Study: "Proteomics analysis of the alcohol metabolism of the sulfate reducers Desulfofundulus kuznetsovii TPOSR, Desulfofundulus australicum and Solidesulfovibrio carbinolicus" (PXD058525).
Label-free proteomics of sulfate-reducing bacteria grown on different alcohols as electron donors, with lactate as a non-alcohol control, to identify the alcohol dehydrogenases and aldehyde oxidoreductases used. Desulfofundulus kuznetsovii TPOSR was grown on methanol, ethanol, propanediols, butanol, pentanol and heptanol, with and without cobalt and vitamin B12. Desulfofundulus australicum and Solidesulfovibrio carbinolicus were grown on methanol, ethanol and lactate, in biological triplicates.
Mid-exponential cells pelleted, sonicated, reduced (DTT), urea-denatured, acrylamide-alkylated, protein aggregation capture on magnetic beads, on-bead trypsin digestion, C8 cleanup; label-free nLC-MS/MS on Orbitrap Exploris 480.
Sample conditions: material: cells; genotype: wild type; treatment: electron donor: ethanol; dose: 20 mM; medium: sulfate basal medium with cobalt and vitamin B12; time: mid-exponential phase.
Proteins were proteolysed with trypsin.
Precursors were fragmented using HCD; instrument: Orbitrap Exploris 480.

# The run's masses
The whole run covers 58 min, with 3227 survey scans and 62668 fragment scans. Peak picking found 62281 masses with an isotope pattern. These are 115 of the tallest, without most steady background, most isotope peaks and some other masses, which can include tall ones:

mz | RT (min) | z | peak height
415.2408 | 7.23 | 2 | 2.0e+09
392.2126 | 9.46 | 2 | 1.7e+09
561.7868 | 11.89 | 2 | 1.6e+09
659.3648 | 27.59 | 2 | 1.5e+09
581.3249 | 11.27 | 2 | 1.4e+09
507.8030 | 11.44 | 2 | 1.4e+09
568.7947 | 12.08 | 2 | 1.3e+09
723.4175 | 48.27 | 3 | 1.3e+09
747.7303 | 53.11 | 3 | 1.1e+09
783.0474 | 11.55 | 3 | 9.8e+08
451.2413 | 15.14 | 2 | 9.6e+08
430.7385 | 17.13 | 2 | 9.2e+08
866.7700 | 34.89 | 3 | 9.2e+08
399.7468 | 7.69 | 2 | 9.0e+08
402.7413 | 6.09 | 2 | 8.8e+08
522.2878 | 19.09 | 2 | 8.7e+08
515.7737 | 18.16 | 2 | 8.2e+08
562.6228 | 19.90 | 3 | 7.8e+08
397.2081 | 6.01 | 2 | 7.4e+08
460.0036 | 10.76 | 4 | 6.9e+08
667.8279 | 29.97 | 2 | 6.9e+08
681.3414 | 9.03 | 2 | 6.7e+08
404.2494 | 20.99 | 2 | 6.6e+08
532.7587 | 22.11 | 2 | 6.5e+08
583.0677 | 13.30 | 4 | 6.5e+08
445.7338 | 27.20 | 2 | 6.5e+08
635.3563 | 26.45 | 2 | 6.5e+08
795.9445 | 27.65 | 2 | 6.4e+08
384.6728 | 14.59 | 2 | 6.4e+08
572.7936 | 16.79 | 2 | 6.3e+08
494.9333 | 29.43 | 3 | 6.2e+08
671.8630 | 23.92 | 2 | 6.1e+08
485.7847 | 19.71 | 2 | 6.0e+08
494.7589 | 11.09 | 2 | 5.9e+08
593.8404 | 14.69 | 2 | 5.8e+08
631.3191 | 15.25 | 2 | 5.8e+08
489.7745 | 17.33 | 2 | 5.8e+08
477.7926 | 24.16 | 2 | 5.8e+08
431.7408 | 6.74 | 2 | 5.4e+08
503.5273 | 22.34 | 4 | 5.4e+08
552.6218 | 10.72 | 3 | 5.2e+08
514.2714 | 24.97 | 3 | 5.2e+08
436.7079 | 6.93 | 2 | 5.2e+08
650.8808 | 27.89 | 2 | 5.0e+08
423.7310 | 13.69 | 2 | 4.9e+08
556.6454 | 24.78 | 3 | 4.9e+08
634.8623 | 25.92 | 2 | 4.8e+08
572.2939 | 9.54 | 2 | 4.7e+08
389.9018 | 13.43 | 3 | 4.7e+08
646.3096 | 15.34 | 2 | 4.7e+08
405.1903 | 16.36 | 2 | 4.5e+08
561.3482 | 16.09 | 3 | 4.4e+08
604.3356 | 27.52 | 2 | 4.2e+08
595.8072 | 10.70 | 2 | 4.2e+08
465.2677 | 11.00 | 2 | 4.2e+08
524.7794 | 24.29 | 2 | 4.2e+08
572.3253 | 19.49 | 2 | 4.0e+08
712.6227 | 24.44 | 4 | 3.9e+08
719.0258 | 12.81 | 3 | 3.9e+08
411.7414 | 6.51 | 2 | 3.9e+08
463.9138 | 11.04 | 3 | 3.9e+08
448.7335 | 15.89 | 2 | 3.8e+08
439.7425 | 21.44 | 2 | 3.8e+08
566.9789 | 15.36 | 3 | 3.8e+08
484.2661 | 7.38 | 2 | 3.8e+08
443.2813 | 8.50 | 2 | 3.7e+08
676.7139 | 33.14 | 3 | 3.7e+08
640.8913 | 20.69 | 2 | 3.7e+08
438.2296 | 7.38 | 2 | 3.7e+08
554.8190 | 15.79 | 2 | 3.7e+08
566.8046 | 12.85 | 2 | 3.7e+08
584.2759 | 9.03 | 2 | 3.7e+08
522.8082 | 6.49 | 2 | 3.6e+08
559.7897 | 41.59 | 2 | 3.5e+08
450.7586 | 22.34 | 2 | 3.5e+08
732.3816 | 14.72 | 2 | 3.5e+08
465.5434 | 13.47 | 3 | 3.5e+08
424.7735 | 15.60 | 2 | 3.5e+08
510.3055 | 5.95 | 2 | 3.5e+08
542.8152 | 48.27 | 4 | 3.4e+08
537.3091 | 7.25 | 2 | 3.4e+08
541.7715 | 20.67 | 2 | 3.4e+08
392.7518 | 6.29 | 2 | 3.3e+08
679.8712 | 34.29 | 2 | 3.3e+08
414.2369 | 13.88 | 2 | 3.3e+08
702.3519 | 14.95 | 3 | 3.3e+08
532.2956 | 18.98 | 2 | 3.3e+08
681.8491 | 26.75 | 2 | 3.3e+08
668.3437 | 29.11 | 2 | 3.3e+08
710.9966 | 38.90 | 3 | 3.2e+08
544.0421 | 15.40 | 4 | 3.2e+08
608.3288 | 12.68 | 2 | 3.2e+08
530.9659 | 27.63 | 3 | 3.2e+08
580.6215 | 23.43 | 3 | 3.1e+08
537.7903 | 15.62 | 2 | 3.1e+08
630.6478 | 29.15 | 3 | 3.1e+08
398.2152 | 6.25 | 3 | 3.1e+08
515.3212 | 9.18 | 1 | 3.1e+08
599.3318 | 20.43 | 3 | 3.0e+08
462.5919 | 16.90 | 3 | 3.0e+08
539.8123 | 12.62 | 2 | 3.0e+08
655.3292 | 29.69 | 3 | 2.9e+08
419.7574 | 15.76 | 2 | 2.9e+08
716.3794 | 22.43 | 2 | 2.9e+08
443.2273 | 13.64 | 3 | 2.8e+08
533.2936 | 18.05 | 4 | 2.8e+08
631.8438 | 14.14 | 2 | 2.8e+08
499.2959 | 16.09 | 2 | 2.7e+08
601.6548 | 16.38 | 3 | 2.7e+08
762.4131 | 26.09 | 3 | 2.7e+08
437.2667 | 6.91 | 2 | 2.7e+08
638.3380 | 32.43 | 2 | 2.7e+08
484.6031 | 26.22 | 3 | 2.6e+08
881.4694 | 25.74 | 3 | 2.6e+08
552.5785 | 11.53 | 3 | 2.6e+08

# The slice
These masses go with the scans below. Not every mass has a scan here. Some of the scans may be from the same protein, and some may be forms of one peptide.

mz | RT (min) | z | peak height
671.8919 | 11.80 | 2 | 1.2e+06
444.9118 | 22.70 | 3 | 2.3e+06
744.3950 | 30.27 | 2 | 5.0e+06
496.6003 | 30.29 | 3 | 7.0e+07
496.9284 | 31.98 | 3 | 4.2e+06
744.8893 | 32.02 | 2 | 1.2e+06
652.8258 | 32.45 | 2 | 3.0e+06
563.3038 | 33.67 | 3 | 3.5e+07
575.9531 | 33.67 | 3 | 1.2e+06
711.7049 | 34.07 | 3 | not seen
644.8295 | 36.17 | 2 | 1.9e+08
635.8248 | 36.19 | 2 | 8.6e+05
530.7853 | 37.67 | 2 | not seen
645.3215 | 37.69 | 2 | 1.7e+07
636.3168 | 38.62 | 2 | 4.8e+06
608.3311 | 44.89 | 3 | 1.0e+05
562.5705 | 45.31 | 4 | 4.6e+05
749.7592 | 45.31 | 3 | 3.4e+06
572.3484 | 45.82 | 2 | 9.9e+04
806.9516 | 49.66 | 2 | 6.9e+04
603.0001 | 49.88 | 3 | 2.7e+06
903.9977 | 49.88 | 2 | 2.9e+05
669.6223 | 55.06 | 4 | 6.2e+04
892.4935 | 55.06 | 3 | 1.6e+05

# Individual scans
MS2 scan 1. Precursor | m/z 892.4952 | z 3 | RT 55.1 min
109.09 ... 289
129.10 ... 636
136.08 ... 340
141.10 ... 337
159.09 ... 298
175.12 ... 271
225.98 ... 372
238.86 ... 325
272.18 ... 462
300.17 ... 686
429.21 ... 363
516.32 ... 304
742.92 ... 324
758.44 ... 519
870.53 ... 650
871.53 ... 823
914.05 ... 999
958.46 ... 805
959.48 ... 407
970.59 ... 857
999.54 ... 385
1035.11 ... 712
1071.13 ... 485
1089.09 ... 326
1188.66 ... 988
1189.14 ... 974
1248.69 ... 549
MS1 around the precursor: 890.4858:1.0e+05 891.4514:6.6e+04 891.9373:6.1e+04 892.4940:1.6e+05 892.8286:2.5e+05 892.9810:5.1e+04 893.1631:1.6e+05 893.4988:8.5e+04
Assigned peaks: 175.12 -> y1+ +R, 516.32 -> y4+ +LLD, 758.44 -> y6+ +EI, 871.53 -> y7+ +I, 1248.69 -> y10+ +DYV, 300.17 -> b2+ +LW, 429.21 -> b3+ +E, 272.18 -> a2+, 136.08 -> Y immonium, 159.09 -> W immonium
Peptide call: LWEALQKEGMKLDYVIEILLDR (90%)
Source protein: Adenylate kinase (adk, A0A4P6I2T3, Solidesulfovibrio carbinolicus)

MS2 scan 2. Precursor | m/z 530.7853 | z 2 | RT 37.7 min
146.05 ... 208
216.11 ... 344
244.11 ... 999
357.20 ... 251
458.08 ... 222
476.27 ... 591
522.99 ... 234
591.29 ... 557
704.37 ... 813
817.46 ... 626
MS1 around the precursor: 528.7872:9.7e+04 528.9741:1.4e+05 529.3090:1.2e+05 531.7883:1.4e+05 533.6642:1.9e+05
Assigned peaks: 476.27 -> y4+, 591.29 -> y5+ +D, 704.37 -> y6+ +L, 817.46 -> y7+ +L, 244.11 -> b2+ +GW, 357.20 -> b3+ +L, 216.11 -> a2+
Peptide call: GWLLDGFPR (99%)
Source protein: Adenylate kinase (adk, A0A4P6I2T3, Solidesulfovibrio carbinolicus)

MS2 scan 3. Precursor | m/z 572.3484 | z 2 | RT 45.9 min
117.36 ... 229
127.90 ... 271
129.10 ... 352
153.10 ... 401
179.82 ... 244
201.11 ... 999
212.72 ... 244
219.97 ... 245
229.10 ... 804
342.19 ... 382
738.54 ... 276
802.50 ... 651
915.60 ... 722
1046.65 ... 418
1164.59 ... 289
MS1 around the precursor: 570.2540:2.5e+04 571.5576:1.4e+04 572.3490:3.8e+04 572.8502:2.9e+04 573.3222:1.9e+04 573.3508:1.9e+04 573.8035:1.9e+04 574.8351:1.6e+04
Assigned peaks: 802.50 -> y7+, 915.60 -> y8+ +I, 229.10 -> b2+ +PM, 342.19 -> b3+ +I, 129.10 -> y1-H2O+, 201.11 -> a2+
Peptide call: PMILETLKAK (60%)
Source protein: Adenylate kinase (adk, A0A4P6I2T3, Solidesulfovibrio carbinolicus), if the peptide is right

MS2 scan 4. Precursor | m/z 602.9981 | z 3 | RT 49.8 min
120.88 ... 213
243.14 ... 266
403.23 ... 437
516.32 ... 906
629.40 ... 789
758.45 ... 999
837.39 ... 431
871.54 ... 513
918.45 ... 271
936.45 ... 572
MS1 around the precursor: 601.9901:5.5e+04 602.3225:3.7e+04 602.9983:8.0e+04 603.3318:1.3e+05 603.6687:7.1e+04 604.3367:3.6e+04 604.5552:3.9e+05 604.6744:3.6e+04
Compared with scan 1, the neutral mass is about 868.49 Da lighter. The peaks in common include scan 1's y4+, y6+ and y7+.
Assigned peaks: 403.23 -> y3+ +LDR, 516.32 -> y4+ +L, 629.40 -> y5+ +I, 758.45 -> y6+ +E, 871.54 -> y7+ +I, 837.39 -> b7+, 936.45 -> b8+ +V, 918.45 -> b8-H2O+, 243.14 -> IE internal
Peptide call: EGMKLDYVIEILLDR (90%)
Source protein: Adenylate kinase (adk, A0A4P6I2T3, Solidesulfovibrio carbinolicus)

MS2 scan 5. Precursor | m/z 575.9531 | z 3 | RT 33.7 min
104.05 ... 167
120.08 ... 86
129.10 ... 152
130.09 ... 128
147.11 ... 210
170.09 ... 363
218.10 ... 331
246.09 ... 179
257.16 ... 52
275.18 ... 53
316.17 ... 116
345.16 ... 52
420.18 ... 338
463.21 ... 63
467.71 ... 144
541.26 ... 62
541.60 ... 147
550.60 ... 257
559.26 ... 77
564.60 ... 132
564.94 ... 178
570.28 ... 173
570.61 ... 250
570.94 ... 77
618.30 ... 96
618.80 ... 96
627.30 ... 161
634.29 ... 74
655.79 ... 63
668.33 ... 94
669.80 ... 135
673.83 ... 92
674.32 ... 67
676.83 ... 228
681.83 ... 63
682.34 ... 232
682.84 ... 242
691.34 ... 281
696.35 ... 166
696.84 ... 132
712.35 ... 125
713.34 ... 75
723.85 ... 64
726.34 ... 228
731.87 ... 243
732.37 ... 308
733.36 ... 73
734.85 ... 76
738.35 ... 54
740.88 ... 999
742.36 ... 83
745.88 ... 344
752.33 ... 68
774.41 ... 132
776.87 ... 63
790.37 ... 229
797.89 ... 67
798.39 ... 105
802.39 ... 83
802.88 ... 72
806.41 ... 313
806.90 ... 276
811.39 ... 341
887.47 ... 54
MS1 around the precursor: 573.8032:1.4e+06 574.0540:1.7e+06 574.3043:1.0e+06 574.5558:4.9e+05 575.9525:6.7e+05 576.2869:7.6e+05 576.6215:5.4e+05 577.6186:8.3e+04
Assigned peaks: 147.11 -> y1+ +K, 275.18 -> y2+ +Q, 774.41 -> y6+, 627.30 -> y10++, 691.34 -> y11++ +Q, 740.88 -> y12++ +V, 806.41 -> y13++ +M, 246.09 -> b2+ +NM, 345.16 -> b3+ +V, 420.18 -> b7++, 634.29 -> b10++ +LWE, 669.80 -> b11++ +A, 726.34 -> b12++ +L, 790.37 -> b13++ +Q, 129.10 -> y1-H2O+, 130.09 -> y1-NH3+, 257.16 -> y2-H2O+, 618.30 -> y10-H2O++, 618.80 -> y10-NH3++, 682.34 -> y11-H2O++, 682.84 -> y11-NH3++, 731.87 -> y12-H2O++, 732.37 -> y12-NH3++, 797.89 -> y13-NH3++, 467.71 -> b8-H2O++, 218.10 -> a2+, 570.28 -> p-NH3+++, 104.05 -> M immonium, 570.61 -> p-NH3+++ 13C, 798.39 -> y13-NH3++ 13C
Peptide call: NMVQAEKLWEALQK plus a calcium ion in place of two protons (+37.947 Da), site not determined (90%)
Source protein: Adenylate kinase (adk, A0A4P6I2T3, Solidesulfovibrio carbinolicus)

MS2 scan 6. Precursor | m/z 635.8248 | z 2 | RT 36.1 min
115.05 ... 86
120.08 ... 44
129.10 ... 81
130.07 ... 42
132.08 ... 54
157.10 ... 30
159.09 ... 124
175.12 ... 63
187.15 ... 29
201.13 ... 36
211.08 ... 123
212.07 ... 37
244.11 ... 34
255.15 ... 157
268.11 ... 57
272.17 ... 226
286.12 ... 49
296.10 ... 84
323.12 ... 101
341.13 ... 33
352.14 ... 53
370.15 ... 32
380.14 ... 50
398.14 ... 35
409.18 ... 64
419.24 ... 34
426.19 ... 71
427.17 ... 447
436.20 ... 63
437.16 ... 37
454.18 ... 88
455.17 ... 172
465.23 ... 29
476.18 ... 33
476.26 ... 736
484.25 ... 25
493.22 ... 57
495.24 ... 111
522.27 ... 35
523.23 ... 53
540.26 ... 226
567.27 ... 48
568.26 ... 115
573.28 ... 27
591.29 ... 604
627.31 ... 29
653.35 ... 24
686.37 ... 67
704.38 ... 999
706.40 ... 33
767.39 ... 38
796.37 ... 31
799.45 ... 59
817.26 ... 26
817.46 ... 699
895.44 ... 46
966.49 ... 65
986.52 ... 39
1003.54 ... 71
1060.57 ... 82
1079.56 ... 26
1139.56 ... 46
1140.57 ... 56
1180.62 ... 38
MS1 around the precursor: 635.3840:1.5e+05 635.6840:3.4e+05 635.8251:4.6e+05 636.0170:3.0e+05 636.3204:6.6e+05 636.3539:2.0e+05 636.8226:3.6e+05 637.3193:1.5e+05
Assigned peaks: none made
Peptide call: no confident match

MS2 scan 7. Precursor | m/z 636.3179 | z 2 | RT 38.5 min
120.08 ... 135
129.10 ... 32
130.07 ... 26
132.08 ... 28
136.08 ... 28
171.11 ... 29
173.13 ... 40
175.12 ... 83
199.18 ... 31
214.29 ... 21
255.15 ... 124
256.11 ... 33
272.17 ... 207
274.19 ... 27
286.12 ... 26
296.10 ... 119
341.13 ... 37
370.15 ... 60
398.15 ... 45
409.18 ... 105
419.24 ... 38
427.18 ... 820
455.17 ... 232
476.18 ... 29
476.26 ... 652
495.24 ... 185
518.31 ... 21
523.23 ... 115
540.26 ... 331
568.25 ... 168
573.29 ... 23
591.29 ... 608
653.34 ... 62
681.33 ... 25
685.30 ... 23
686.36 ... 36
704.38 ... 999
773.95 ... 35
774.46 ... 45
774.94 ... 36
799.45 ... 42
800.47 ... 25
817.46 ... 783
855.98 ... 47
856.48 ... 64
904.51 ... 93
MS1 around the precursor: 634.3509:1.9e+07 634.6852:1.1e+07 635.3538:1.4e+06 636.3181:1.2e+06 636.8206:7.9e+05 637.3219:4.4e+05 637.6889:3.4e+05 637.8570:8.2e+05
Against scan 2, the neutral mass is about 211.07 Da heavier. The peaks in common include that scan's y4+, y5+, y6+ and y7+. Shifted by that mass: that scan's b2+ to 455.17 (b5+ here), b3+ to 568.25 (b6+ here).
Assigned peaks: 175.12 -> y1+ +R, 272.17 -> y2+ +P, 419.24 -> y3+ +F, 476.26 -> y4+ +G, 591.29 -> y5+ +D, 704.38 -> y6+ +L, 817.46 -> y7+ +L, 455.17 -> b5+, 568.25 -> b6+ +L, 681.33 -> b7+ +L, 255.15 -> y2-NH3+, 573.29 -> y5-H2O+, 686.36 -> y6-H2O+, 799.45 -> y7-H2O+, 427.18 -> a5+, 540.26 -> a6+, 653.34 -> a7+, 341.13 -> N[Ammonia-loss]GW internal, 398.15 -> GN[Ammonia-loss]GW internal, 120.08 -> F immonium
Peptide call: GGN[Ammonia-loss]GWLLDGFPR (55%)
Source protein: Adenylate kinase (adk, A0A4P6I2T3, Solidesulfovibrio carbinolicus), if the peptide is right

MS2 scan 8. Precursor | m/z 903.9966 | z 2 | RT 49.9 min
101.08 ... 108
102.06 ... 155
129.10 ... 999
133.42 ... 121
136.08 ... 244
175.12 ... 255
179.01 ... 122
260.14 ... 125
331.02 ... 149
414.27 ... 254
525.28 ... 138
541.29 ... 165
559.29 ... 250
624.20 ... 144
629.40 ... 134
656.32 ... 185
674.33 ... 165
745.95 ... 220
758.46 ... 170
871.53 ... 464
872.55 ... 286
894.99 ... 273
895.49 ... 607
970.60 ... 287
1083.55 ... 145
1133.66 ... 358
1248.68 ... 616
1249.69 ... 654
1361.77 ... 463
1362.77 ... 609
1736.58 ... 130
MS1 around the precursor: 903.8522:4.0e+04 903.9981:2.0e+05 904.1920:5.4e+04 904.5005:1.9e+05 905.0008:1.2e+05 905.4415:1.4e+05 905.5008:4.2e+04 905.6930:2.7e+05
Same neutral mass as scan 4, at another charge and at about the same time. Shared peaks include that scan's y5+, y6+ and y7+.
Assigned peaks: 175.12 -> y1+ +R, 629.40 -> y5+, 758.46 -> y6+ +E, 871.53 -> y7+ +I, 970.60 -> y8+ +V, 1133.66 -> y9+ +Y, 1248.68 -> y10+ +D, 1361.77 -> y11+ +L, 559.29 -> b5+, 674.33 -> b6+ +D, 525.28 -> b9++ +YVI, 541.29 -> b5-H2O+, 656.32 -> b6-H2O+, 102.06 -> a1+, 894.99 -> p-H2O++, 895.49 -> p-NH3++, 260.14 -> MK internal, 136.08 -> Y immonium, 1249.69 -> y10+ 13C, 1362.77 -> y11+ 13C
Peptide call: EGMKLDYVIEILLDR (99%)
Source protein: Adenylate kinase (adk, A0A4P6I2T3, Solidesulfovibrio carbinolicus)

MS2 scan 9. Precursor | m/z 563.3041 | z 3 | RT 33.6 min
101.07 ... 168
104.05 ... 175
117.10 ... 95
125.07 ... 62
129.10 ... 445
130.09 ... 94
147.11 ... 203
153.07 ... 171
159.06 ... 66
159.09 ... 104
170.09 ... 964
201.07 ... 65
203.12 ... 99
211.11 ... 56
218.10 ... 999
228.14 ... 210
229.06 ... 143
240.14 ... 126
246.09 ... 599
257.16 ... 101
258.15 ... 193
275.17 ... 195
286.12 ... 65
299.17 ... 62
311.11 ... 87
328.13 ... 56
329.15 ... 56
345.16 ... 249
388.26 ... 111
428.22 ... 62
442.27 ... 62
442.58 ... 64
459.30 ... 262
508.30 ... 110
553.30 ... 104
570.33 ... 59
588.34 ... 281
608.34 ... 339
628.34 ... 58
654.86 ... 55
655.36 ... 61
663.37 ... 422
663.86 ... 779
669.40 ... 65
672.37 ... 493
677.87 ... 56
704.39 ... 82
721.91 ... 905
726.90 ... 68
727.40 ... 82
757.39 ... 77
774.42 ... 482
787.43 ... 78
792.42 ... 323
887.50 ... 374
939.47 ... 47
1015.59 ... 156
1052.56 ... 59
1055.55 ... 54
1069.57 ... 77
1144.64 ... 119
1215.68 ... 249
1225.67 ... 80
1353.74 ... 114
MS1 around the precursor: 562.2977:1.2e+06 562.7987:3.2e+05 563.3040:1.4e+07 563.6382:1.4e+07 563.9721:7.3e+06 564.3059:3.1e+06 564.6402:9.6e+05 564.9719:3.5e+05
Compared with scan 5, this peptide measures about 37.95 Da lighter. Recurring here: scan 5's b2+, b3+, y1+, y2+ and y6+. Shifted by that mass, divided by the ion's charge: scan 5's y10++ to 608.34, y11++ to 672.37, y12++ to 721.91, y13++ to 787.43.
Assigned peaks: 147.11 -> y1+ +K, 275.17 -> y2+ +Q, 388.26 -> y3+ +L, 459.30 -> y4+ +A, 588.34 -> y5+ +E, 774.42 -> y6+ +W, 887.50 -> y7+ +L, 1015.59 -> y8+ +K, 508.30 -> y8++, 1144.64 -> y9+ +E, 1215.68 -> y10+ +A, 608.34 -> y10++, 672.37 -> y11++ +Q, 721.91 -> y12++ +V, 787.43 -> y13++ +M, 246.09 -> b2+ +NM, 345.16 -> b3+ +V, 129.10 -> y1-H2O+, 130.09 -> y1-NH3+, 257.16 -> y2-H2O+, 258.15 -> y2-NH3+, 442.27 -> y4-NH3+, 570.33 -> y5-H2O+, 757.39 -> y6-NH3+, 663.37 -> y11-H2O++, 663.86 -> y11-NH3++, 229.06 -> b2-NH3+, 328.13 -> b3-NH3+, 218.10 -> a2+, 228.14 -> VQ internal, 299.17 -> VQA internal, 329.15 -> QAE internal, 428.22 -> VQAE internal, 101.07 -> Q immonium, 104.05 -> M immonium, 159.09 -> W immonium
Peptide call: NMVQAEKLWEALQK (99%)
Source protein: Adenylate kinase (adk, A0A4P6I2T3, Solidesulfovibrio carbinolicus)

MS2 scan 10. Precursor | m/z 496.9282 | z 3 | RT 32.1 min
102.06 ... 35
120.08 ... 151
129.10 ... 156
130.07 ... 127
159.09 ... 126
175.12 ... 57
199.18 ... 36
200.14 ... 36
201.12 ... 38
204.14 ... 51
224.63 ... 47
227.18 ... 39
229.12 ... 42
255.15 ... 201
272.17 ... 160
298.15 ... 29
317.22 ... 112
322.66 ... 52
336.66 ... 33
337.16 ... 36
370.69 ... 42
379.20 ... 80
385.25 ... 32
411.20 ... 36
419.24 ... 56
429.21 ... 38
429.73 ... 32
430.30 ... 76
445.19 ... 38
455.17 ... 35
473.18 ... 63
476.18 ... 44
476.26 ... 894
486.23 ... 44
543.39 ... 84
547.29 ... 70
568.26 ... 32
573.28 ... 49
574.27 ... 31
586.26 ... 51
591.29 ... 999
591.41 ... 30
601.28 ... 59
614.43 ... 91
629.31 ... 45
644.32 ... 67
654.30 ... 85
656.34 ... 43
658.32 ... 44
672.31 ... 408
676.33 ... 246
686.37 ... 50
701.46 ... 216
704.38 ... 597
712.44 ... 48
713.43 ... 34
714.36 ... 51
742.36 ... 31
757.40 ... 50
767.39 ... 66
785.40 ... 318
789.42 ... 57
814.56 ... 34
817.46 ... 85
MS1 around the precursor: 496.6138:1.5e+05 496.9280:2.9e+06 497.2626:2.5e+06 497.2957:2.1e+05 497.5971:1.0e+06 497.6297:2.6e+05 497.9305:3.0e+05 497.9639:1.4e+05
Against scan 2, the neutral mass is about 428.21 Da heavier. Shared peaks include scan 2's y4+, y5+, y6+ and y7+. Moved by the same mass: that scan's b2+ to 672.31 (b7+ here), b3+ to 785.40 (b8+ here).
Assigned peaks: 175.12 -> y1+ +R, 272.17 -> y2+ +P, 419.24 -> y3+ +F, 476.26 -> y4+ +G, 591.29 -> y5+ +D, 704.38 -> y6+ +L, 817.46 -> y7+ +L, 200.14 -> b2+ +AK, 429.21 -> b5+ +GGN[Deamidated], 486.23 -> b6+ +G, 672.31 -> b7+ +W, 336.66 -> b7++, 785.40 -> b8+ +L, 255.15 -> y2-NH3+, 573.28 -> y5-H2O+, 574.27 -> y5-NH3+, 686.37 -> y6-H2O+, 411.20 -> b5-H2O+, 654.30 -> b7-H2O+, 767.39 -> b8-H2O+, 644.32 -> a7+, 757.40 -> a8+, 199.18 -> LL-CO internal, 201.12 -> LD-CO internal, 227.18 -> LL internal, 229.12 -> LD internal, 120.08 -> F immonium, 159.09 -> W immonium
Peptide call: AKGGN[Deamidated]GWLLDGFPR (95%)
Source protein: Adenylate kinase (adk, A0A4P6I2T3, Solidesulfovibrio carbinolicus)

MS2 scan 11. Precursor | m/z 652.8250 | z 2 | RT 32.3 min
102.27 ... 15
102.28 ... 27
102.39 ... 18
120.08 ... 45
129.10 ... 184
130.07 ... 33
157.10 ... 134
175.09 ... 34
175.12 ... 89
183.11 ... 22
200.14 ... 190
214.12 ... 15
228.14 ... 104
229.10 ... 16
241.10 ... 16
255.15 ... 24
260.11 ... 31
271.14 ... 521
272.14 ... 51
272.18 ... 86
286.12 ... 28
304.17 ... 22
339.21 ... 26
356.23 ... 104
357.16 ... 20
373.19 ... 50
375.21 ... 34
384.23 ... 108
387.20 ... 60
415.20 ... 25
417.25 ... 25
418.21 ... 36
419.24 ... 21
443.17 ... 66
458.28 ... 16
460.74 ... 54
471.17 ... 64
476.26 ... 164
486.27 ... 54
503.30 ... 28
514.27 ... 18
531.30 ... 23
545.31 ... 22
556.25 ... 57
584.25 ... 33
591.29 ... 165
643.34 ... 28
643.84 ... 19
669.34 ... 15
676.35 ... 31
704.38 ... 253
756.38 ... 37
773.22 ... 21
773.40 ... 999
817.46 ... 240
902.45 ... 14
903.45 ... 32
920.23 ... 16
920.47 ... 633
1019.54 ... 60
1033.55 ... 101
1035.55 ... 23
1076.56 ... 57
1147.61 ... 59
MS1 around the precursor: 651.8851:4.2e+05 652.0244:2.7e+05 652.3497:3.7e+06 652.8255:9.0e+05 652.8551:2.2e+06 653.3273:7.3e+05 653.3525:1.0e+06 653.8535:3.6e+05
Against scan 2, this peptide measures about 244.08 Da heavier. Shared peaks include scan 2's y4+, y5+, y6+ and y7+.
Assigned peaks: 175.12 -> y1+ +R, 272.18 -> y2+ +P, 419.24 -> y3+ +F, 476.26 -> y4+ +G, 591.29 -> y5+ +D, 704.38 -> y6+ +L, 817.46 -> y7+ +L, 1019.54 -> y8+ +W[Oxidation], 1076.56 -> y9+ +G, 229.10 -> b3+ +GGN, 286.12 -> b4+ +G, 255.15 -> y2-NH3+, 471.17 -> b5-NH3+, 584.25 -> b6-NH3+, 373.19 -> GW[Oxidation]L internal, 486.27 -> GW[Oxidation]LL internal, 120.08 -> F immonium
Peptide call: GGNGW[Oxidation]LLDGFPR (90%)
Source protein: Adenylate kinase (adk, A0A4P6I2T3, Solidesulfovibrio carbinolicus)

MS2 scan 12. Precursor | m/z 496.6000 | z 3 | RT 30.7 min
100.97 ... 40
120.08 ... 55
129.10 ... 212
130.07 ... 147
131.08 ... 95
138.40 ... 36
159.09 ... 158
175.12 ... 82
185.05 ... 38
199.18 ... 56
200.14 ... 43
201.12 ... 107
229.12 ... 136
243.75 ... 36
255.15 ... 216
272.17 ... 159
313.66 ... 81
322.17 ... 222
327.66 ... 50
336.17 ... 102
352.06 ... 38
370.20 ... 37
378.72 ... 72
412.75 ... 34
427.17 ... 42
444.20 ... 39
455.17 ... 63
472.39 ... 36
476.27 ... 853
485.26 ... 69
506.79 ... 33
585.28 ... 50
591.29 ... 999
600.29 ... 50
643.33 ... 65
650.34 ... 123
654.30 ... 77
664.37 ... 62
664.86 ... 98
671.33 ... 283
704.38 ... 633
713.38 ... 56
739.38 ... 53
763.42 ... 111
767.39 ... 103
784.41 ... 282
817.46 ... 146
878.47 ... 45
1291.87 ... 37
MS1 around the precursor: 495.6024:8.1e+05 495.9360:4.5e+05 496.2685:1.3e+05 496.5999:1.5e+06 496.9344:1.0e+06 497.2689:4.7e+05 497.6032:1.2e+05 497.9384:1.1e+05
Relative to scan 10, the neutral mass is about 0.98 Da lighter. Recurring here: that scan's b2+, y1+, y2+, y4+, y5+, y6+ and y7+. Moved by the same mass, divided by the ion's charge: that scan's b6+ to 485.26, b7+ to 671.33, b7++ to 336.17, b8+ to 784.41.
Assigned peaks: 175.12 -> y1+ +R, 272.17 -> y2+ +P, 476.27 -> y4+ +GF, 591.29 -> y5+ +D, 704.38 -> y6+ +L, 817.46 -> y7+ +L, 200.14 -> b2+ +AK, 485.26 -> b6+, 671.33 -> b7+ +W, 336.17 -> b7++, 784.41 -> b8+ +L, 255.15 -> y2-NH3+, 654.30 -> b7-NH3+, 327.66 -> b7-NH3++, 767.39 -> b8-NH3+, 643.33 -> a7+, 201.12 -> LD-CO internal, 229.12 -> LD internal, 120.08 -> F immonium, 159.09 -> W immonium
Peptide call: AKGGNGWLLDGFPR (99%)
Source protein: Adenylate kinase (adk, A0A4P6I2T3, Solidesulfovibrio carbinolicus)

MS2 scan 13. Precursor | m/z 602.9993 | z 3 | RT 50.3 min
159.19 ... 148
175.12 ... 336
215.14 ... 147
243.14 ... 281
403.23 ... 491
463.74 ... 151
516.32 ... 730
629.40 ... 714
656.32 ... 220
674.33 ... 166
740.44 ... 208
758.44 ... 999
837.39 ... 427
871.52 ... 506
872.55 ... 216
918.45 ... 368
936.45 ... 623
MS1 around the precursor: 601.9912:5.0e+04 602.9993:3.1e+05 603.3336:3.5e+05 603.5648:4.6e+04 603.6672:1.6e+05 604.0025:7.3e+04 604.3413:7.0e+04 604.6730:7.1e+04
Same neutral mass as scan 8, in a different charge state and at about the same time. Shared peaks include that scan's y1+, y5+, y6+ and y7+.
Assigned peaks: 175.12 -> y1+ +R, 403.23 -> y3+ +LD, 516.32 -> y4+ +L, 629.40 -> y5+ +I, 758.44 -> y6+ +E, 871.52 -> y7+ +I, 837.39 -> b7+, 936.45 -> b8+ +V, 740.44 -> y6-H2O+, 918.45 -> b8-H2O+, 215.14 -> IE-CO internal, 243.14 -> IE internal
Peptide call: EGMKLDYVIEILLDR (99%)
Source protein: Adenylate kinase (adk, A0A4P6I2T3, Solidesulfovibrio carbinolicus)

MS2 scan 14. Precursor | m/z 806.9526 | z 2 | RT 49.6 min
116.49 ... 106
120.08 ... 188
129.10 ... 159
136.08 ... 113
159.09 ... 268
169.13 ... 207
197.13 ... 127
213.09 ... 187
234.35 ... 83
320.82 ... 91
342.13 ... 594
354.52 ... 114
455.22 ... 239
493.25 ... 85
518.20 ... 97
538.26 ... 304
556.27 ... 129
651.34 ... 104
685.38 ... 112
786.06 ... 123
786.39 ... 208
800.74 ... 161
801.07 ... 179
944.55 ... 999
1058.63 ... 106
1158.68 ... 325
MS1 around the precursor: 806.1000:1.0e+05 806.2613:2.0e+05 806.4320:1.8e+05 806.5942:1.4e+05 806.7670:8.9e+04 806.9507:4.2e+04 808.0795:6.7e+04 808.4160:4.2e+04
Assigned peaks: 944.55 -> y8+, 1158.68 -> y10+ +TI, 213.09 -> b2+ +PD, 342.13 -> b3+ +E, 455.22 -> b4+ +I, 556.27 -> b5+ +T, 129.10 -> y1-H2O+, 538.26 -> b5-H2O+, 651.34 -> b6-H2O+
Peptide call: PDEITIPMILETLK (90%)
Source protein: Adenylate kinase (adk, A0A4P6I2T3, Solidesulfovibrio carbinolicus)

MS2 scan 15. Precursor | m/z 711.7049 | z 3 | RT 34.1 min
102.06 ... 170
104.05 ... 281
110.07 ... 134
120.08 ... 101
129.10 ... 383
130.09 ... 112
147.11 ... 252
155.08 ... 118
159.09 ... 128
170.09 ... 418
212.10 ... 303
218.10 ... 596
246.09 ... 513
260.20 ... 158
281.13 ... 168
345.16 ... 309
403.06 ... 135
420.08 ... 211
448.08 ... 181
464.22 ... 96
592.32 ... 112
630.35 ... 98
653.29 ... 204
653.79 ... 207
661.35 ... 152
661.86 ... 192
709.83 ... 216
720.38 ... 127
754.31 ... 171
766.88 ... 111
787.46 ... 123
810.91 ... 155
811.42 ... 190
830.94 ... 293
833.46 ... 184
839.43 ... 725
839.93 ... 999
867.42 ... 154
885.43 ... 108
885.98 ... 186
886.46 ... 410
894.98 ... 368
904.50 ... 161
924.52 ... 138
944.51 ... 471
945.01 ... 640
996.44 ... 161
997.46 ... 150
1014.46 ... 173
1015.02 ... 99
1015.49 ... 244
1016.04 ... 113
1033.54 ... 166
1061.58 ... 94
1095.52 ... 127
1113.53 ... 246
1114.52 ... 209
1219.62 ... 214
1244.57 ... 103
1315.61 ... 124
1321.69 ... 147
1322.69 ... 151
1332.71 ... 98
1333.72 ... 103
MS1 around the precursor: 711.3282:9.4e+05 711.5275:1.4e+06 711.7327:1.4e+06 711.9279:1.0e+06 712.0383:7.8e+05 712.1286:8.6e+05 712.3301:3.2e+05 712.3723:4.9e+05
Relative to scan 9, the neutral mass is about 445.20 Da heavier. Shared peaks include that scan's b2+, b3+ and y1+. Shifted by that mass: scan 9's y2+ to 720.38 (y6+ here), y3+ to 833.46 (y7+ here), y4+ to 904.50 (y8+ here), y5+ to 1033.54 (y9+ here), y6+ to 1219.62 (y10+ here).
Assigned peaks: 147.11 -> y1+ +K, 464.22 -> y4+ +EGM, 592.32 -> y5+ +K, 720.38 -> y6+ +Q, 833.46 -> y7+ +L, 904.50 -> y8+ +A, 1033.54 -> y9+ +E, 1219.62 -> y10+ +W, 1332.71 -> y11+ +L, 894.98 -> y15++, 944.51 -> y16++ +V, 246.09 -> b2+ +NM, 345.16 -> b3+ +V, 129.10 -> y1-H2O+, 130.09 -> y1-NH3+, 885.98 -> y15-H2O++, 886.46 -> y15-NH3++, 218.10 -> a2+, 102.06 -> E immonium, 104.05 -> M immonium, 159.09 -> W immonium, 945.01 -> y16++ 13C, 1333.72 -> y11+ 13C
Peptide call: NMVQAEKLWEALQKEGMK (99%)
Source protein: Adenylate kinase (adk, A0A4P6I2T3, Solidesulfovibrio carbinolicus)

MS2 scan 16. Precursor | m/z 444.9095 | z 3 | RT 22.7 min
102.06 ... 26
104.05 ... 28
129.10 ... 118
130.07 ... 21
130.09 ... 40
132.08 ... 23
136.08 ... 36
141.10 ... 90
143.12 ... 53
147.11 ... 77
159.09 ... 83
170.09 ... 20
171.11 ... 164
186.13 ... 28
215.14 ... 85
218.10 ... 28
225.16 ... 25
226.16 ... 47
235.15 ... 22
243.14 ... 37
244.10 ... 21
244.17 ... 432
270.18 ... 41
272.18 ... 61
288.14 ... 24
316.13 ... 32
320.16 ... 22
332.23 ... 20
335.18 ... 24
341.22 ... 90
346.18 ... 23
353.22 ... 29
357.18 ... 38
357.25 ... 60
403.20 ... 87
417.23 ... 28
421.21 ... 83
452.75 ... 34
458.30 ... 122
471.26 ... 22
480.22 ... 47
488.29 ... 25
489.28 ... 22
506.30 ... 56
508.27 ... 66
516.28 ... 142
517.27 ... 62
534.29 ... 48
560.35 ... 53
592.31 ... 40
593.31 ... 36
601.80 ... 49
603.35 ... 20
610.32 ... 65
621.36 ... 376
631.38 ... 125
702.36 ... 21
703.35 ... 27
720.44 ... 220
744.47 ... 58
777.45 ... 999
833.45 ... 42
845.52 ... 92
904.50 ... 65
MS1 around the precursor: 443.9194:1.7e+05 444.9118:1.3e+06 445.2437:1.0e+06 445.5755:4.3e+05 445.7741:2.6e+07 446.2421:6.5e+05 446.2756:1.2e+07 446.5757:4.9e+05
Compared with scan 15, the neutral mass is about 800.39 Da lighter. Recurring here: scan 15's y1+, y5+, y7+ and y8+.
Assigned peaks: 147.11 -> y1+ +K, 335.18 -> y3+ +GM, 592.31 -> y5+ +KE, 833.45 -> y7+ +LQ, 417.23 -> y7++, 904.50 -> y8+ +A, 452.75 -> y8++, 517.27 -> y9++ +E, 610.32 -> y10++ +W, 129.10 -> y1-H2O+, 130.09 -> y1-NH3+, 702.36 -> y6-H2O+, 703.35 -> y6-NH3+, 508.27 -> y9-H2O++, 601.80 -> y10-NH3++, 272.18 -> a2+, 102.06 -> E immonium, 104.05 -> M immonium, 159.09 -> W immonium
Peptide call: LWEALQKEGMK (99%)
Source protein: Adenylate kinase (adk, A0A4P6I2T3, Solidesulfovibrio carbinolicus)
Probably mixed in: IGVYTLPK [z=2] - 171.11 -> b2+, 244.17 -> y2+, 270.18 -> b3+, 357.25 -> y3+, 458.30 -> y4+, 534.29 -> b5+, 621.36 -> y5+, 720.44 -> y6+, 777.45 -> y7+

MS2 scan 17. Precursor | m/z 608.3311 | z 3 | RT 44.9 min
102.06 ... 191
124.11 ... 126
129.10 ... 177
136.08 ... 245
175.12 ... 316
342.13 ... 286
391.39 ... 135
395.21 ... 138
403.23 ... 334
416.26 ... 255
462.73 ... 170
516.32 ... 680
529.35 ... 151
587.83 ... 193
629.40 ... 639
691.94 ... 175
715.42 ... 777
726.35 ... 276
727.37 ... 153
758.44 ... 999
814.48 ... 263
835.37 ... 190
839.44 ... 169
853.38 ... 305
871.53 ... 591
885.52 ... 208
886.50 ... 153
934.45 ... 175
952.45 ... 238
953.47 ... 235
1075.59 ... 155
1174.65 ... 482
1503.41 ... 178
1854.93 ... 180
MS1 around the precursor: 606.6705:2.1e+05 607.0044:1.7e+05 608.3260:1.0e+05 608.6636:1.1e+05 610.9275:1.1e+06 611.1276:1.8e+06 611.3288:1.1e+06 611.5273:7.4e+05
Against scan 8, the neutral mass is about 15.99 Da heavier. The peaks in common include scan 8's y1+, y5+, y6+ and y7+.
Assigned peaks: 175.12 -> y1+ +R, 403.23 -> y3+ +LD, 516.32 -> y4+ +L, 629.40 -> y5+ +I, 758.44 -> y6+ +E, 871.53 -> y7+ +I, 853.38 -> b7+, 952.45 -> b8+ +V, 835.37 -> b7-H2O+, 102.06 -> a1+, 136.08 -> Y immonium
Peptide call: EGM[Oxidation]KLDYVIEILLDR (99%)
Source protein: Adenylate kinase (adk, A0A4P6I2T3, Solidesulfovibrio carbinolicus)
Probably mixed in: ATGNPGDILVAVGELGLAR [z=3] - 416.26 -> y4+, 715.42 -> y7+, 726.35 -> b8+, 814.48 -> y8+, 885.52 -> y9+

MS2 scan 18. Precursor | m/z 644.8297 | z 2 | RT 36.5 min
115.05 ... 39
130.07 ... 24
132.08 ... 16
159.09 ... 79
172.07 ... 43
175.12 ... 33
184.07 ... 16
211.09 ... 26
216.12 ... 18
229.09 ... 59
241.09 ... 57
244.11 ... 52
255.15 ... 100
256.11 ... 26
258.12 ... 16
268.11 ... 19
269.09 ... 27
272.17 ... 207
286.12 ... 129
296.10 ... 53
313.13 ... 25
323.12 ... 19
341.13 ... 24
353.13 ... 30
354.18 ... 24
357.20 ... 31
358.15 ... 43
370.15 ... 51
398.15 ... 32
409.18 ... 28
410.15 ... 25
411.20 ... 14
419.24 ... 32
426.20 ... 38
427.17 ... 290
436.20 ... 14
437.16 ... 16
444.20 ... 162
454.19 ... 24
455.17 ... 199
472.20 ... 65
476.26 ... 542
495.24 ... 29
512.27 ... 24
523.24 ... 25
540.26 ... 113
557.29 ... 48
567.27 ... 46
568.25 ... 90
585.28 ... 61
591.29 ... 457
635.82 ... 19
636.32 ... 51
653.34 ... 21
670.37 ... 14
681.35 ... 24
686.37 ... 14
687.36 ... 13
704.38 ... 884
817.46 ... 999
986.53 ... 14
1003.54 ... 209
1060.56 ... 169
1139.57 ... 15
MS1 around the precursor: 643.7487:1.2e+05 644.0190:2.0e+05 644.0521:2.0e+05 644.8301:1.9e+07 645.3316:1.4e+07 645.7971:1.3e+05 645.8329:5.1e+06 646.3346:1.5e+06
Compared with scan 11, the neutral mass is about 15.99 Da lighter. Shared peaks include scan 11's b4+, y1+, y2+, y3+, y4+, y5+, y6+ and y7+. Shifted by that mass: that scan's y8+ to 1003.54, y9+ to 1060.56.
Assigned peaks: 175.12 -> y1+ +R, 272.17 -> y2+ +P, 419.24 -> y3+ +F, 476.26 -> y4+ +G, 591.29 -> y5+ +D, 704.38 -> y6+ +L, 817.46 -> y7+ +L, 1003.54 -> y8+ +W, 1060.56 -> y9+ +G, 115.05 -> b2+ +GG, 229.09 -> b3+ +N, 286.12 -> b4+ +G, 472.20 -> b5+ +W, 585.28 -> b6+ +L, 255.15 -> y2-NH3+, 686.37 -> y6-H2O+, 687.36 -> y6-NH3+, 211.09 -> b3-H2O+, 268.11 -> b4-H2O+, 269.09 -> b4-NH3+, 455.17 -> b5-NH3+, 567.27 -> b6-H2O+, 568.25 -> b6-NH3+, 681.35 -> b7-NH3+, 258.12 -> a4+, 444.20 -> a5+, 557.29 -> a6+, 635.82 -> p-H2O++, 636.32 -> p-NH3++, 172.07 -> GN internal, 216.12 -> GW-CO internal, 244.11 -> GW internal, 357.20 -> GWL internal, 358.15 -> NGW internal, 159.09 -> W immonium
Peptide call: GGNGWLLDGFPR (99%)
Source protein: Adenylate kinase (adk, A0A4P6I2T3, Solidesulfovibrio carbinolicus)

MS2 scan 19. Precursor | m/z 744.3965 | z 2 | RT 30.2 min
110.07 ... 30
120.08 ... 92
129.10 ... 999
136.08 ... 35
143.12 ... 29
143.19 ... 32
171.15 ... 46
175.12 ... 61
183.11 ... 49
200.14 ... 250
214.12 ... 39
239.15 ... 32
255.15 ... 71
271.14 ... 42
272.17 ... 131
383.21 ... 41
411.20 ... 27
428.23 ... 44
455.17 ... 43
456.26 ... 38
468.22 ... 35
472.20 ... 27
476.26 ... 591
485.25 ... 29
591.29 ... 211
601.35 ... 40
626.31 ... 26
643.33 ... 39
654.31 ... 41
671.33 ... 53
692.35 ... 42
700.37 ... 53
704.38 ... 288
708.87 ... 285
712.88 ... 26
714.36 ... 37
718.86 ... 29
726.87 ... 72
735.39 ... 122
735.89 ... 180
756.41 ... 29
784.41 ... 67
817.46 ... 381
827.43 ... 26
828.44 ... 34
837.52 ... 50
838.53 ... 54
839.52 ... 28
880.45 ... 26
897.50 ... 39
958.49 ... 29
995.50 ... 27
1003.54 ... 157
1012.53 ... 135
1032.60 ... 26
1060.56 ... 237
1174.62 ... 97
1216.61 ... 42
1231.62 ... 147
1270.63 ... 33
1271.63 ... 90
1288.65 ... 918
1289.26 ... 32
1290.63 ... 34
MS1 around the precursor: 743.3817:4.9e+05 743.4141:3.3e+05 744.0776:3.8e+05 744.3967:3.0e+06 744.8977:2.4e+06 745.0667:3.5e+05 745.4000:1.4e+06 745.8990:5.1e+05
Same neutral mass as scan 12, at another charge and at about the same time. Recurring here: scan 12's b7+, b8+, y1+, y2+, y4+, y5+, y6+ and y7+.
Assigned peaks: 175.12 -> y1+ +R, 272.17 -> y2+ +P, 476.26 -> y4+ +GF, 591.29 -> y5+ +D, 704.38 -> y6+ +L, 817.46 -> y7+ +L, 1003.54 -> y8+ +W, 1060.56 -> y9+ +G, 1174.62 -> y10+ +N, 1231.62 -> y11+ +G, 1288.65 -> y12+ +G, 708.87 -> y13++ +K, 200.14 -> b2+ +AK, 428.23 -> b5+ +GGN, 485.25 -> b6+ +G, 671.33 -> b7+ +W, 784.41 -> b8+ +L, 897.50 -> b9+ +L, 1012.53 -> b10+ +D, 1216.61 -> b12+ +GF, 255.15 -> y2-NH3+, 1270.63 -> y12-H2O+, 1271.63 -> y12-NH3+, 700.37 -> y13-NH3++, 183.11 -> b2-NH3+, 239.15 -> b3-H2O+, 411.20 -> b5-NH3+, 468.22 -> b6-NH3+, 654.31 -> b7-NH3+, 995.50 -> b10-NH3+, 643.33 -> a7+, 756.41 -> a8+, 735.39 -> p-H2O++, 735.89 -> p-NH3++, 120.08 -> F immonium
Peptide call: AKGGNGWLLDGFPR (99%)
Source protein: Adenylate kinase (adk, A0A4P6I2T3, Solidesulfovibrio carbinolicus)

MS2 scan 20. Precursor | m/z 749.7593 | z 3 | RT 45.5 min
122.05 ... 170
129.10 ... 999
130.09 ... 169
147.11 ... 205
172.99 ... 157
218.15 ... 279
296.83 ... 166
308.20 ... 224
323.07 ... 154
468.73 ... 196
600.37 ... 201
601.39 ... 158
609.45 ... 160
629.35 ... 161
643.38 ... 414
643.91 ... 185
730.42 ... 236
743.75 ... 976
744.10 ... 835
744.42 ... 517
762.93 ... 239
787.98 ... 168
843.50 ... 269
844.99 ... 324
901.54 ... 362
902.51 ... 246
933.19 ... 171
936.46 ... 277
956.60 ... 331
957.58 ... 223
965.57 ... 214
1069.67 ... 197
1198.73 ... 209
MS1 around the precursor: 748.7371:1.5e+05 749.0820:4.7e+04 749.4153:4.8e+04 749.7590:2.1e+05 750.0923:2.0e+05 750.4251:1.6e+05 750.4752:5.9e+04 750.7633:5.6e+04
Compared with scan 13, this peptide measures about 440.28 Da heavier. Recurring here: that scan's b8+. Moved by the same mass: that scan's y3+ to 843.50 (y7+ here), y4+ to 956.60 (y8+ here), y5+ to 1069.67 (y9+ here), y6+ to 1198.73 (y10+ here).
Assigned peaks: 147.11 -> y1+ +K, 218.15 -> y2+ +A, 308.20 -> y5++ +RQI, 730.42 -> y6+ +D, 843.50 -> y7+ +L, 956.60 -> y8+ +L, 1069.67 -> y9+ +I, 1198.73 -> y10+ +E, 844.99 -> y14++, 901.54 -> y15++ +L, 965.57 -> y16++ +K, 936.46 -> b8+, 468.73 -> b8++, 129.10 -> y1-H2O+, 130.09 -> y1-NH3+, 743.75 -> p-H2O+++
Peptide call: EGMKLDYVIEILLDRQIAK (99%)
Source protein: Adenylate kinase (adk, A0A4P6I2T3, Solidesulfovibrio carbinolicus)

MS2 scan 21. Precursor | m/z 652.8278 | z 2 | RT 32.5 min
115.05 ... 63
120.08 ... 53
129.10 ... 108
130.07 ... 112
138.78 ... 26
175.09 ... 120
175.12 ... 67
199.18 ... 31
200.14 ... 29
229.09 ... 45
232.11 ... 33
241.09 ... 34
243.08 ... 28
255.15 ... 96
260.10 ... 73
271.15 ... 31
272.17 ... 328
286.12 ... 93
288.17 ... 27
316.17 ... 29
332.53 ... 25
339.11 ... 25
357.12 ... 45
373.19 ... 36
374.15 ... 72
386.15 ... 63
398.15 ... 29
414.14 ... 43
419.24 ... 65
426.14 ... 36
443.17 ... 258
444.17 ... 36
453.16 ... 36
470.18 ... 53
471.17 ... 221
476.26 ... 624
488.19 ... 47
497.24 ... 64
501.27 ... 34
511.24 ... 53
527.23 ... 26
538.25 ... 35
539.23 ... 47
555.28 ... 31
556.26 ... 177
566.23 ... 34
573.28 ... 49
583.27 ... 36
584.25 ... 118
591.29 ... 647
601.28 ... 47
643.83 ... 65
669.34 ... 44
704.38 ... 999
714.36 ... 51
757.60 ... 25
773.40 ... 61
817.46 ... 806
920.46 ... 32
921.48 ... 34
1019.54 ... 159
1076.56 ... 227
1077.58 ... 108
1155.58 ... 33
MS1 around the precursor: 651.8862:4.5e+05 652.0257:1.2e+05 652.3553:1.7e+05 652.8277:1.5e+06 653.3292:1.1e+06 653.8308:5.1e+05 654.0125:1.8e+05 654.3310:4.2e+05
The same precursor as scan 11 and at about the same time. Shared peaks include scan 11's y2+, y3+, y4+, y5+, y6+, y7+, y8+ and y9+.
Assigned peaks: 175.12 -> y1+ +R, 272.17 -> y2+ +P, 419.24 -> y3+ +F, 476.26 -> y4+ +G, 591.29 -> y5+ +D, 704.38 -> y6+ +L, 817.46 -> y7+ +L, 1019.54 -> y8+ +W[Oxidation], 1076.56 -> y9+ +G, 115.05 -> b2+ +GG, 229.09 -> b3+ +N, 286.12 -> b4+ +G, 488.19 -> b5+ +W[Oxidation], 601.28 -> b6+ +L, 714.36 -> b7+ +L, 255.15 -> y2-NH3+, 573.28 -> y5-H2O+, 501.27 -> y8-H2O++, 470.18 -> b5-H2O+, 471.17 -> b5-NH3+, 584.25 -> b6-NH3+, 232.11 -> GW[Oxidation]-CO internal, 260.10 -> GW[Oxidation] internal, 288.17 -> W[Oxidation]L-CO internal, 316.17 -> W[Oxidation]L internal, 373.19 -> GW[Oxidation]L internal, 374.15 -> NGW[Oxidation] internal, 120.08 -> F immonium
Peptide call: GGNGW[Oxidation]LLDGFPR (90%)
Source protein: Adenylate kinase (adk, A0A4P6I2T3, Solidesulfovibrio carbinolicus)

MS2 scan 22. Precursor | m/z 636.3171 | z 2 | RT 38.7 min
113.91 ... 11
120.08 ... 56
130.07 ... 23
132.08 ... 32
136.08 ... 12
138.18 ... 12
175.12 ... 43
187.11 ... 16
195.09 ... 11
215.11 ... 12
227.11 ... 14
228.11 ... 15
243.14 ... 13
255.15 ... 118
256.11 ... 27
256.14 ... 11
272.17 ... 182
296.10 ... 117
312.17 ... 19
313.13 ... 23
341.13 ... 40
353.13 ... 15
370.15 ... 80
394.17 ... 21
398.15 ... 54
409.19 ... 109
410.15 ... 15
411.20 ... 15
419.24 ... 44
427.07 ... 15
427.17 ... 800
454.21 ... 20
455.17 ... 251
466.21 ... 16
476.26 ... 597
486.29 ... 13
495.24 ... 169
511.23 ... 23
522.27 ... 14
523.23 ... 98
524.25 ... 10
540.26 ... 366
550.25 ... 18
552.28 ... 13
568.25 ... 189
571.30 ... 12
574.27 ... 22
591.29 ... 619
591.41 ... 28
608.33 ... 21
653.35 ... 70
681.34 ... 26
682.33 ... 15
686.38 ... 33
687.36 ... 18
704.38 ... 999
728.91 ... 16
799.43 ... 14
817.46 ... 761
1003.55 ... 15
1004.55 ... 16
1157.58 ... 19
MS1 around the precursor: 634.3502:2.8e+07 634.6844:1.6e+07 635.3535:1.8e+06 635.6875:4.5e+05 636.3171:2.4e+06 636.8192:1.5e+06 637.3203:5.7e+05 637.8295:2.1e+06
Against scan 18, this peptide measures about 17.03 Da lighter. Recurring here: that scan's y1+, y2+, y3+, y4+, y5+, y6+, y7+ and y8+. Shifted by that mass: that scan's b5+ to 455.17, b6+ to 568.25.
Assigned peaks: 175.12 -> y1+ +R, 272.17 -> y2+ +P, 419.24 -> y3+ +F, 476.26 -> y4+ +G, 591.29 -> y5+ +D, 704.38 -> y6+ +L, 817.46 -> y7+ +L, 1003.55 -> y8+ +W, 1157.58 -> y10+ +N[Ammonia-loss]G, 455.17 -> b5+, 568.25 -> b6+ +L, 681.34 -> b7+ +L, 255.15 -> y2-NH3+, 574.27 -> y5-NH3+, 522.27 -> y9-NH3++, 550.25 -> b6-H2O+, 427.17 -> a5+, 540.26 -> a6+, 653.35 -> a7+, 341.13 -> N[Ammonia-loss]GW internal, 398.15 -> GN[Ammonia-loss]GW internal, 454.21 -> N[Ammonia-loss]GWL internal, 120.08 -> F immonium, 1004.55 -> y8+ 13C
Peptide call: GGN[Ammonia-loss]GWLLDGFPR (70%)
Source protein: Adenylate kinase (adk, A0A4P6I2T3, Solidesulfovibrio carbinolicus), if the peptide is right

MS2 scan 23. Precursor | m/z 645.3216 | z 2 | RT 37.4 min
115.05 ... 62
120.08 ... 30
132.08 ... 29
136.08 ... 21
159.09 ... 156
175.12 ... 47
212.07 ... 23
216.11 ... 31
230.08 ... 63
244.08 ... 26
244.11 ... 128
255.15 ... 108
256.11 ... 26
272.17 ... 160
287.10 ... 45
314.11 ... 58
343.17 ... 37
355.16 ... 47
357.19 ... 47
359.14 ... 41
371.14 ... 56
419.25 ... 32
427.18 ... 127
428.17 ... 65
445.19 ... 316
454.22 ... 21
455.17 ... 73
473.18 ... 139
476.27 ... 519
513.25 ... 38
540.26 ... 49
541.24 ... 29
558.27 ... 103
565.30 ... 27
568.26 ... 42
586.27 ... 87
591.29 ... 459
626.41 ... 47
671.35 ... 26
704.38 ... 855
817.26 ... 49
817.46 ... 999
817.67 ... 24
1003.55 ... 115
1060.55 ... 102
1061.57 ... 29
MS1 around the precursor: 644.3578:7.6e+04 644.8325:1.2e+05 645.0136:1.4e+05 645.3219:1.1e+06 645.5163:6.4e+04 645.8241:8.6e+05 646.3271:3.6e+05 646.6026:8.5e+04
Against scan 18, the neutral mass is about 0.98 Da heavier. Shared peaks include that scan's y2+, y3+, y4+, y5+, y6+, y7+, y8+ and y9+. Shifted by that mass: that scan's b3+ to 230.08, b4+ to 287.10, b5+ to 473.18, b6+ to 586.27.
Assigned peaks: 175.12 -> y1+ +R, 272.17 -> y2+ +P, 419.25 -> y3+ +F, 476.27 -> y4+ +G, 591.29 -> y5+ +D, 704.38 -> y6+ +L, 817.46 -> y7+ +L, 1003.55 -> y8+ +W, 1060.55 -> y9+ +G, 115.05 -> b2+ +GG, 230.08 -> b3+ +N[Deamidated], 287.10 -> b4+ +G, 473.18 -> b5+ +W, 586.27 -> b6+ +L, 255.15 -> y2-NH3+, 212.07 -> b3-H2O+, 455.17 -> b5-H2O+, 568.26 -> b6-H2O+, 445.19 -> a5+, 558.27 -> a6+, 216.11 -> GW-CO internal, 244.11 -> GW internal, 357.19 -> GWL internal, 359.14 -> N[Deamidated]GW internal, 120.08 -> F immonium, 159.09 -> W immonium
Peptide call: GGN[Deamidated]GWLLDGFPR (98%)
Source protein: Adenylate kinase (adk, A0A4P6I2T3, Solidesulfovibrio carbinolicus)

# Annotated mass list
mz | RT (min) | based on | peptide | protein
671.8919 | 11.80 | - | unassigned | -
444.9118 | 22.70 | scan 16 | LWEALQKEGMK | adk
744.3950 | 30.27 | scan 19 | AKGGNGWLLDGFPR | adk
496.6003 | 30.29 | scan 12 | AKGGNGWLLDGFPR | adk
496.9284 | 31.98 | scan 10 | AKGGN[Deamidated]GWLLDGFPR | adk
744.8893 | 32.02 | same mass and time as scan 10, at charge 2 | AKGGN[Deamidated]GWLLDGFPR | adk
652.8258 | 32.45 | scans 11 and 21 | GGNGW[Oxidation]LLDGFPR | adk
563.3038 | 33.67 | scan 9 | NMVQAEKLWEALQK | adk
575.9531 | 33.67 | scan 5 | NMVQAEKLWEALQK with a calcium ion in place of two protons (+37.947 Da) (unlocalised) | adk
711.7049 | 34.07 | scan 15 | NMVQAEKLWEALQKEGMK | adk
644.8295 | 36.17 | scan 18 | GGNGWLLDGFPR | adk
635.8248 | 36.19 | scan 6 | unassigned | -
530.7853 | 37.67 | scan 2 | GWLLDGFPR | adk
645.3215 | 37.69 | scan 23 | GGN[Deamidated]GWLLDGFPR | adk
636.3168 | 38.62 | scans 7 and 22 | GGN[Ammonia-loss]GWLLDGFPR (uncertain) | adk, if the peptide is right
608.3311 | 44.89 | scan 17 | EGM[Oxidation]KLDYVIEILLDR | adk
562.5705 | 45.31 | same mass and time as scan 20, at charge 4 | EGMKLDYVIEILLDRQIAK | adk
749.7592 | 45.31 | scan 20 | EGMKLDYVIEILLDRQIAK | adk
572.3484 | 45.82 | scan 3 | PMILETLKAK (uncertain) | adk, if the peptide is right
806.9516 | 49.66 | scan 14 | PDEITIPMILETLK | adk
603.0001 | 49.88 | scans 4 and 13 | EGMKLDYVIEILLDR | adk
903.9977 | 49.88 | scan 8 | EGMKLDYVIEILLDR | adk
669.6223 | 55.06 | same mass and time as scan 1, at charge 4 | LWEALQKEGMKLDYVIEILLDR | adk
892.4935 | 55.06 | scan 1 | LWEALQKEGMKLDYVIEILLDR | adk

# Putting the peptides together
- Scans 1, 2, 4, 5, 8, 9, 10, 11, 12, 13, 14, 15, 16, 17, 18, 19, 20, 21 and 23: 10 peptides of Adenylate kinase (adk, A0A4P6I2T3, Solidesulfovibrio carbinolicus). These scans cover residues 60-120 of its 223 residues. Scans 3, 7 and 22 may belong here too.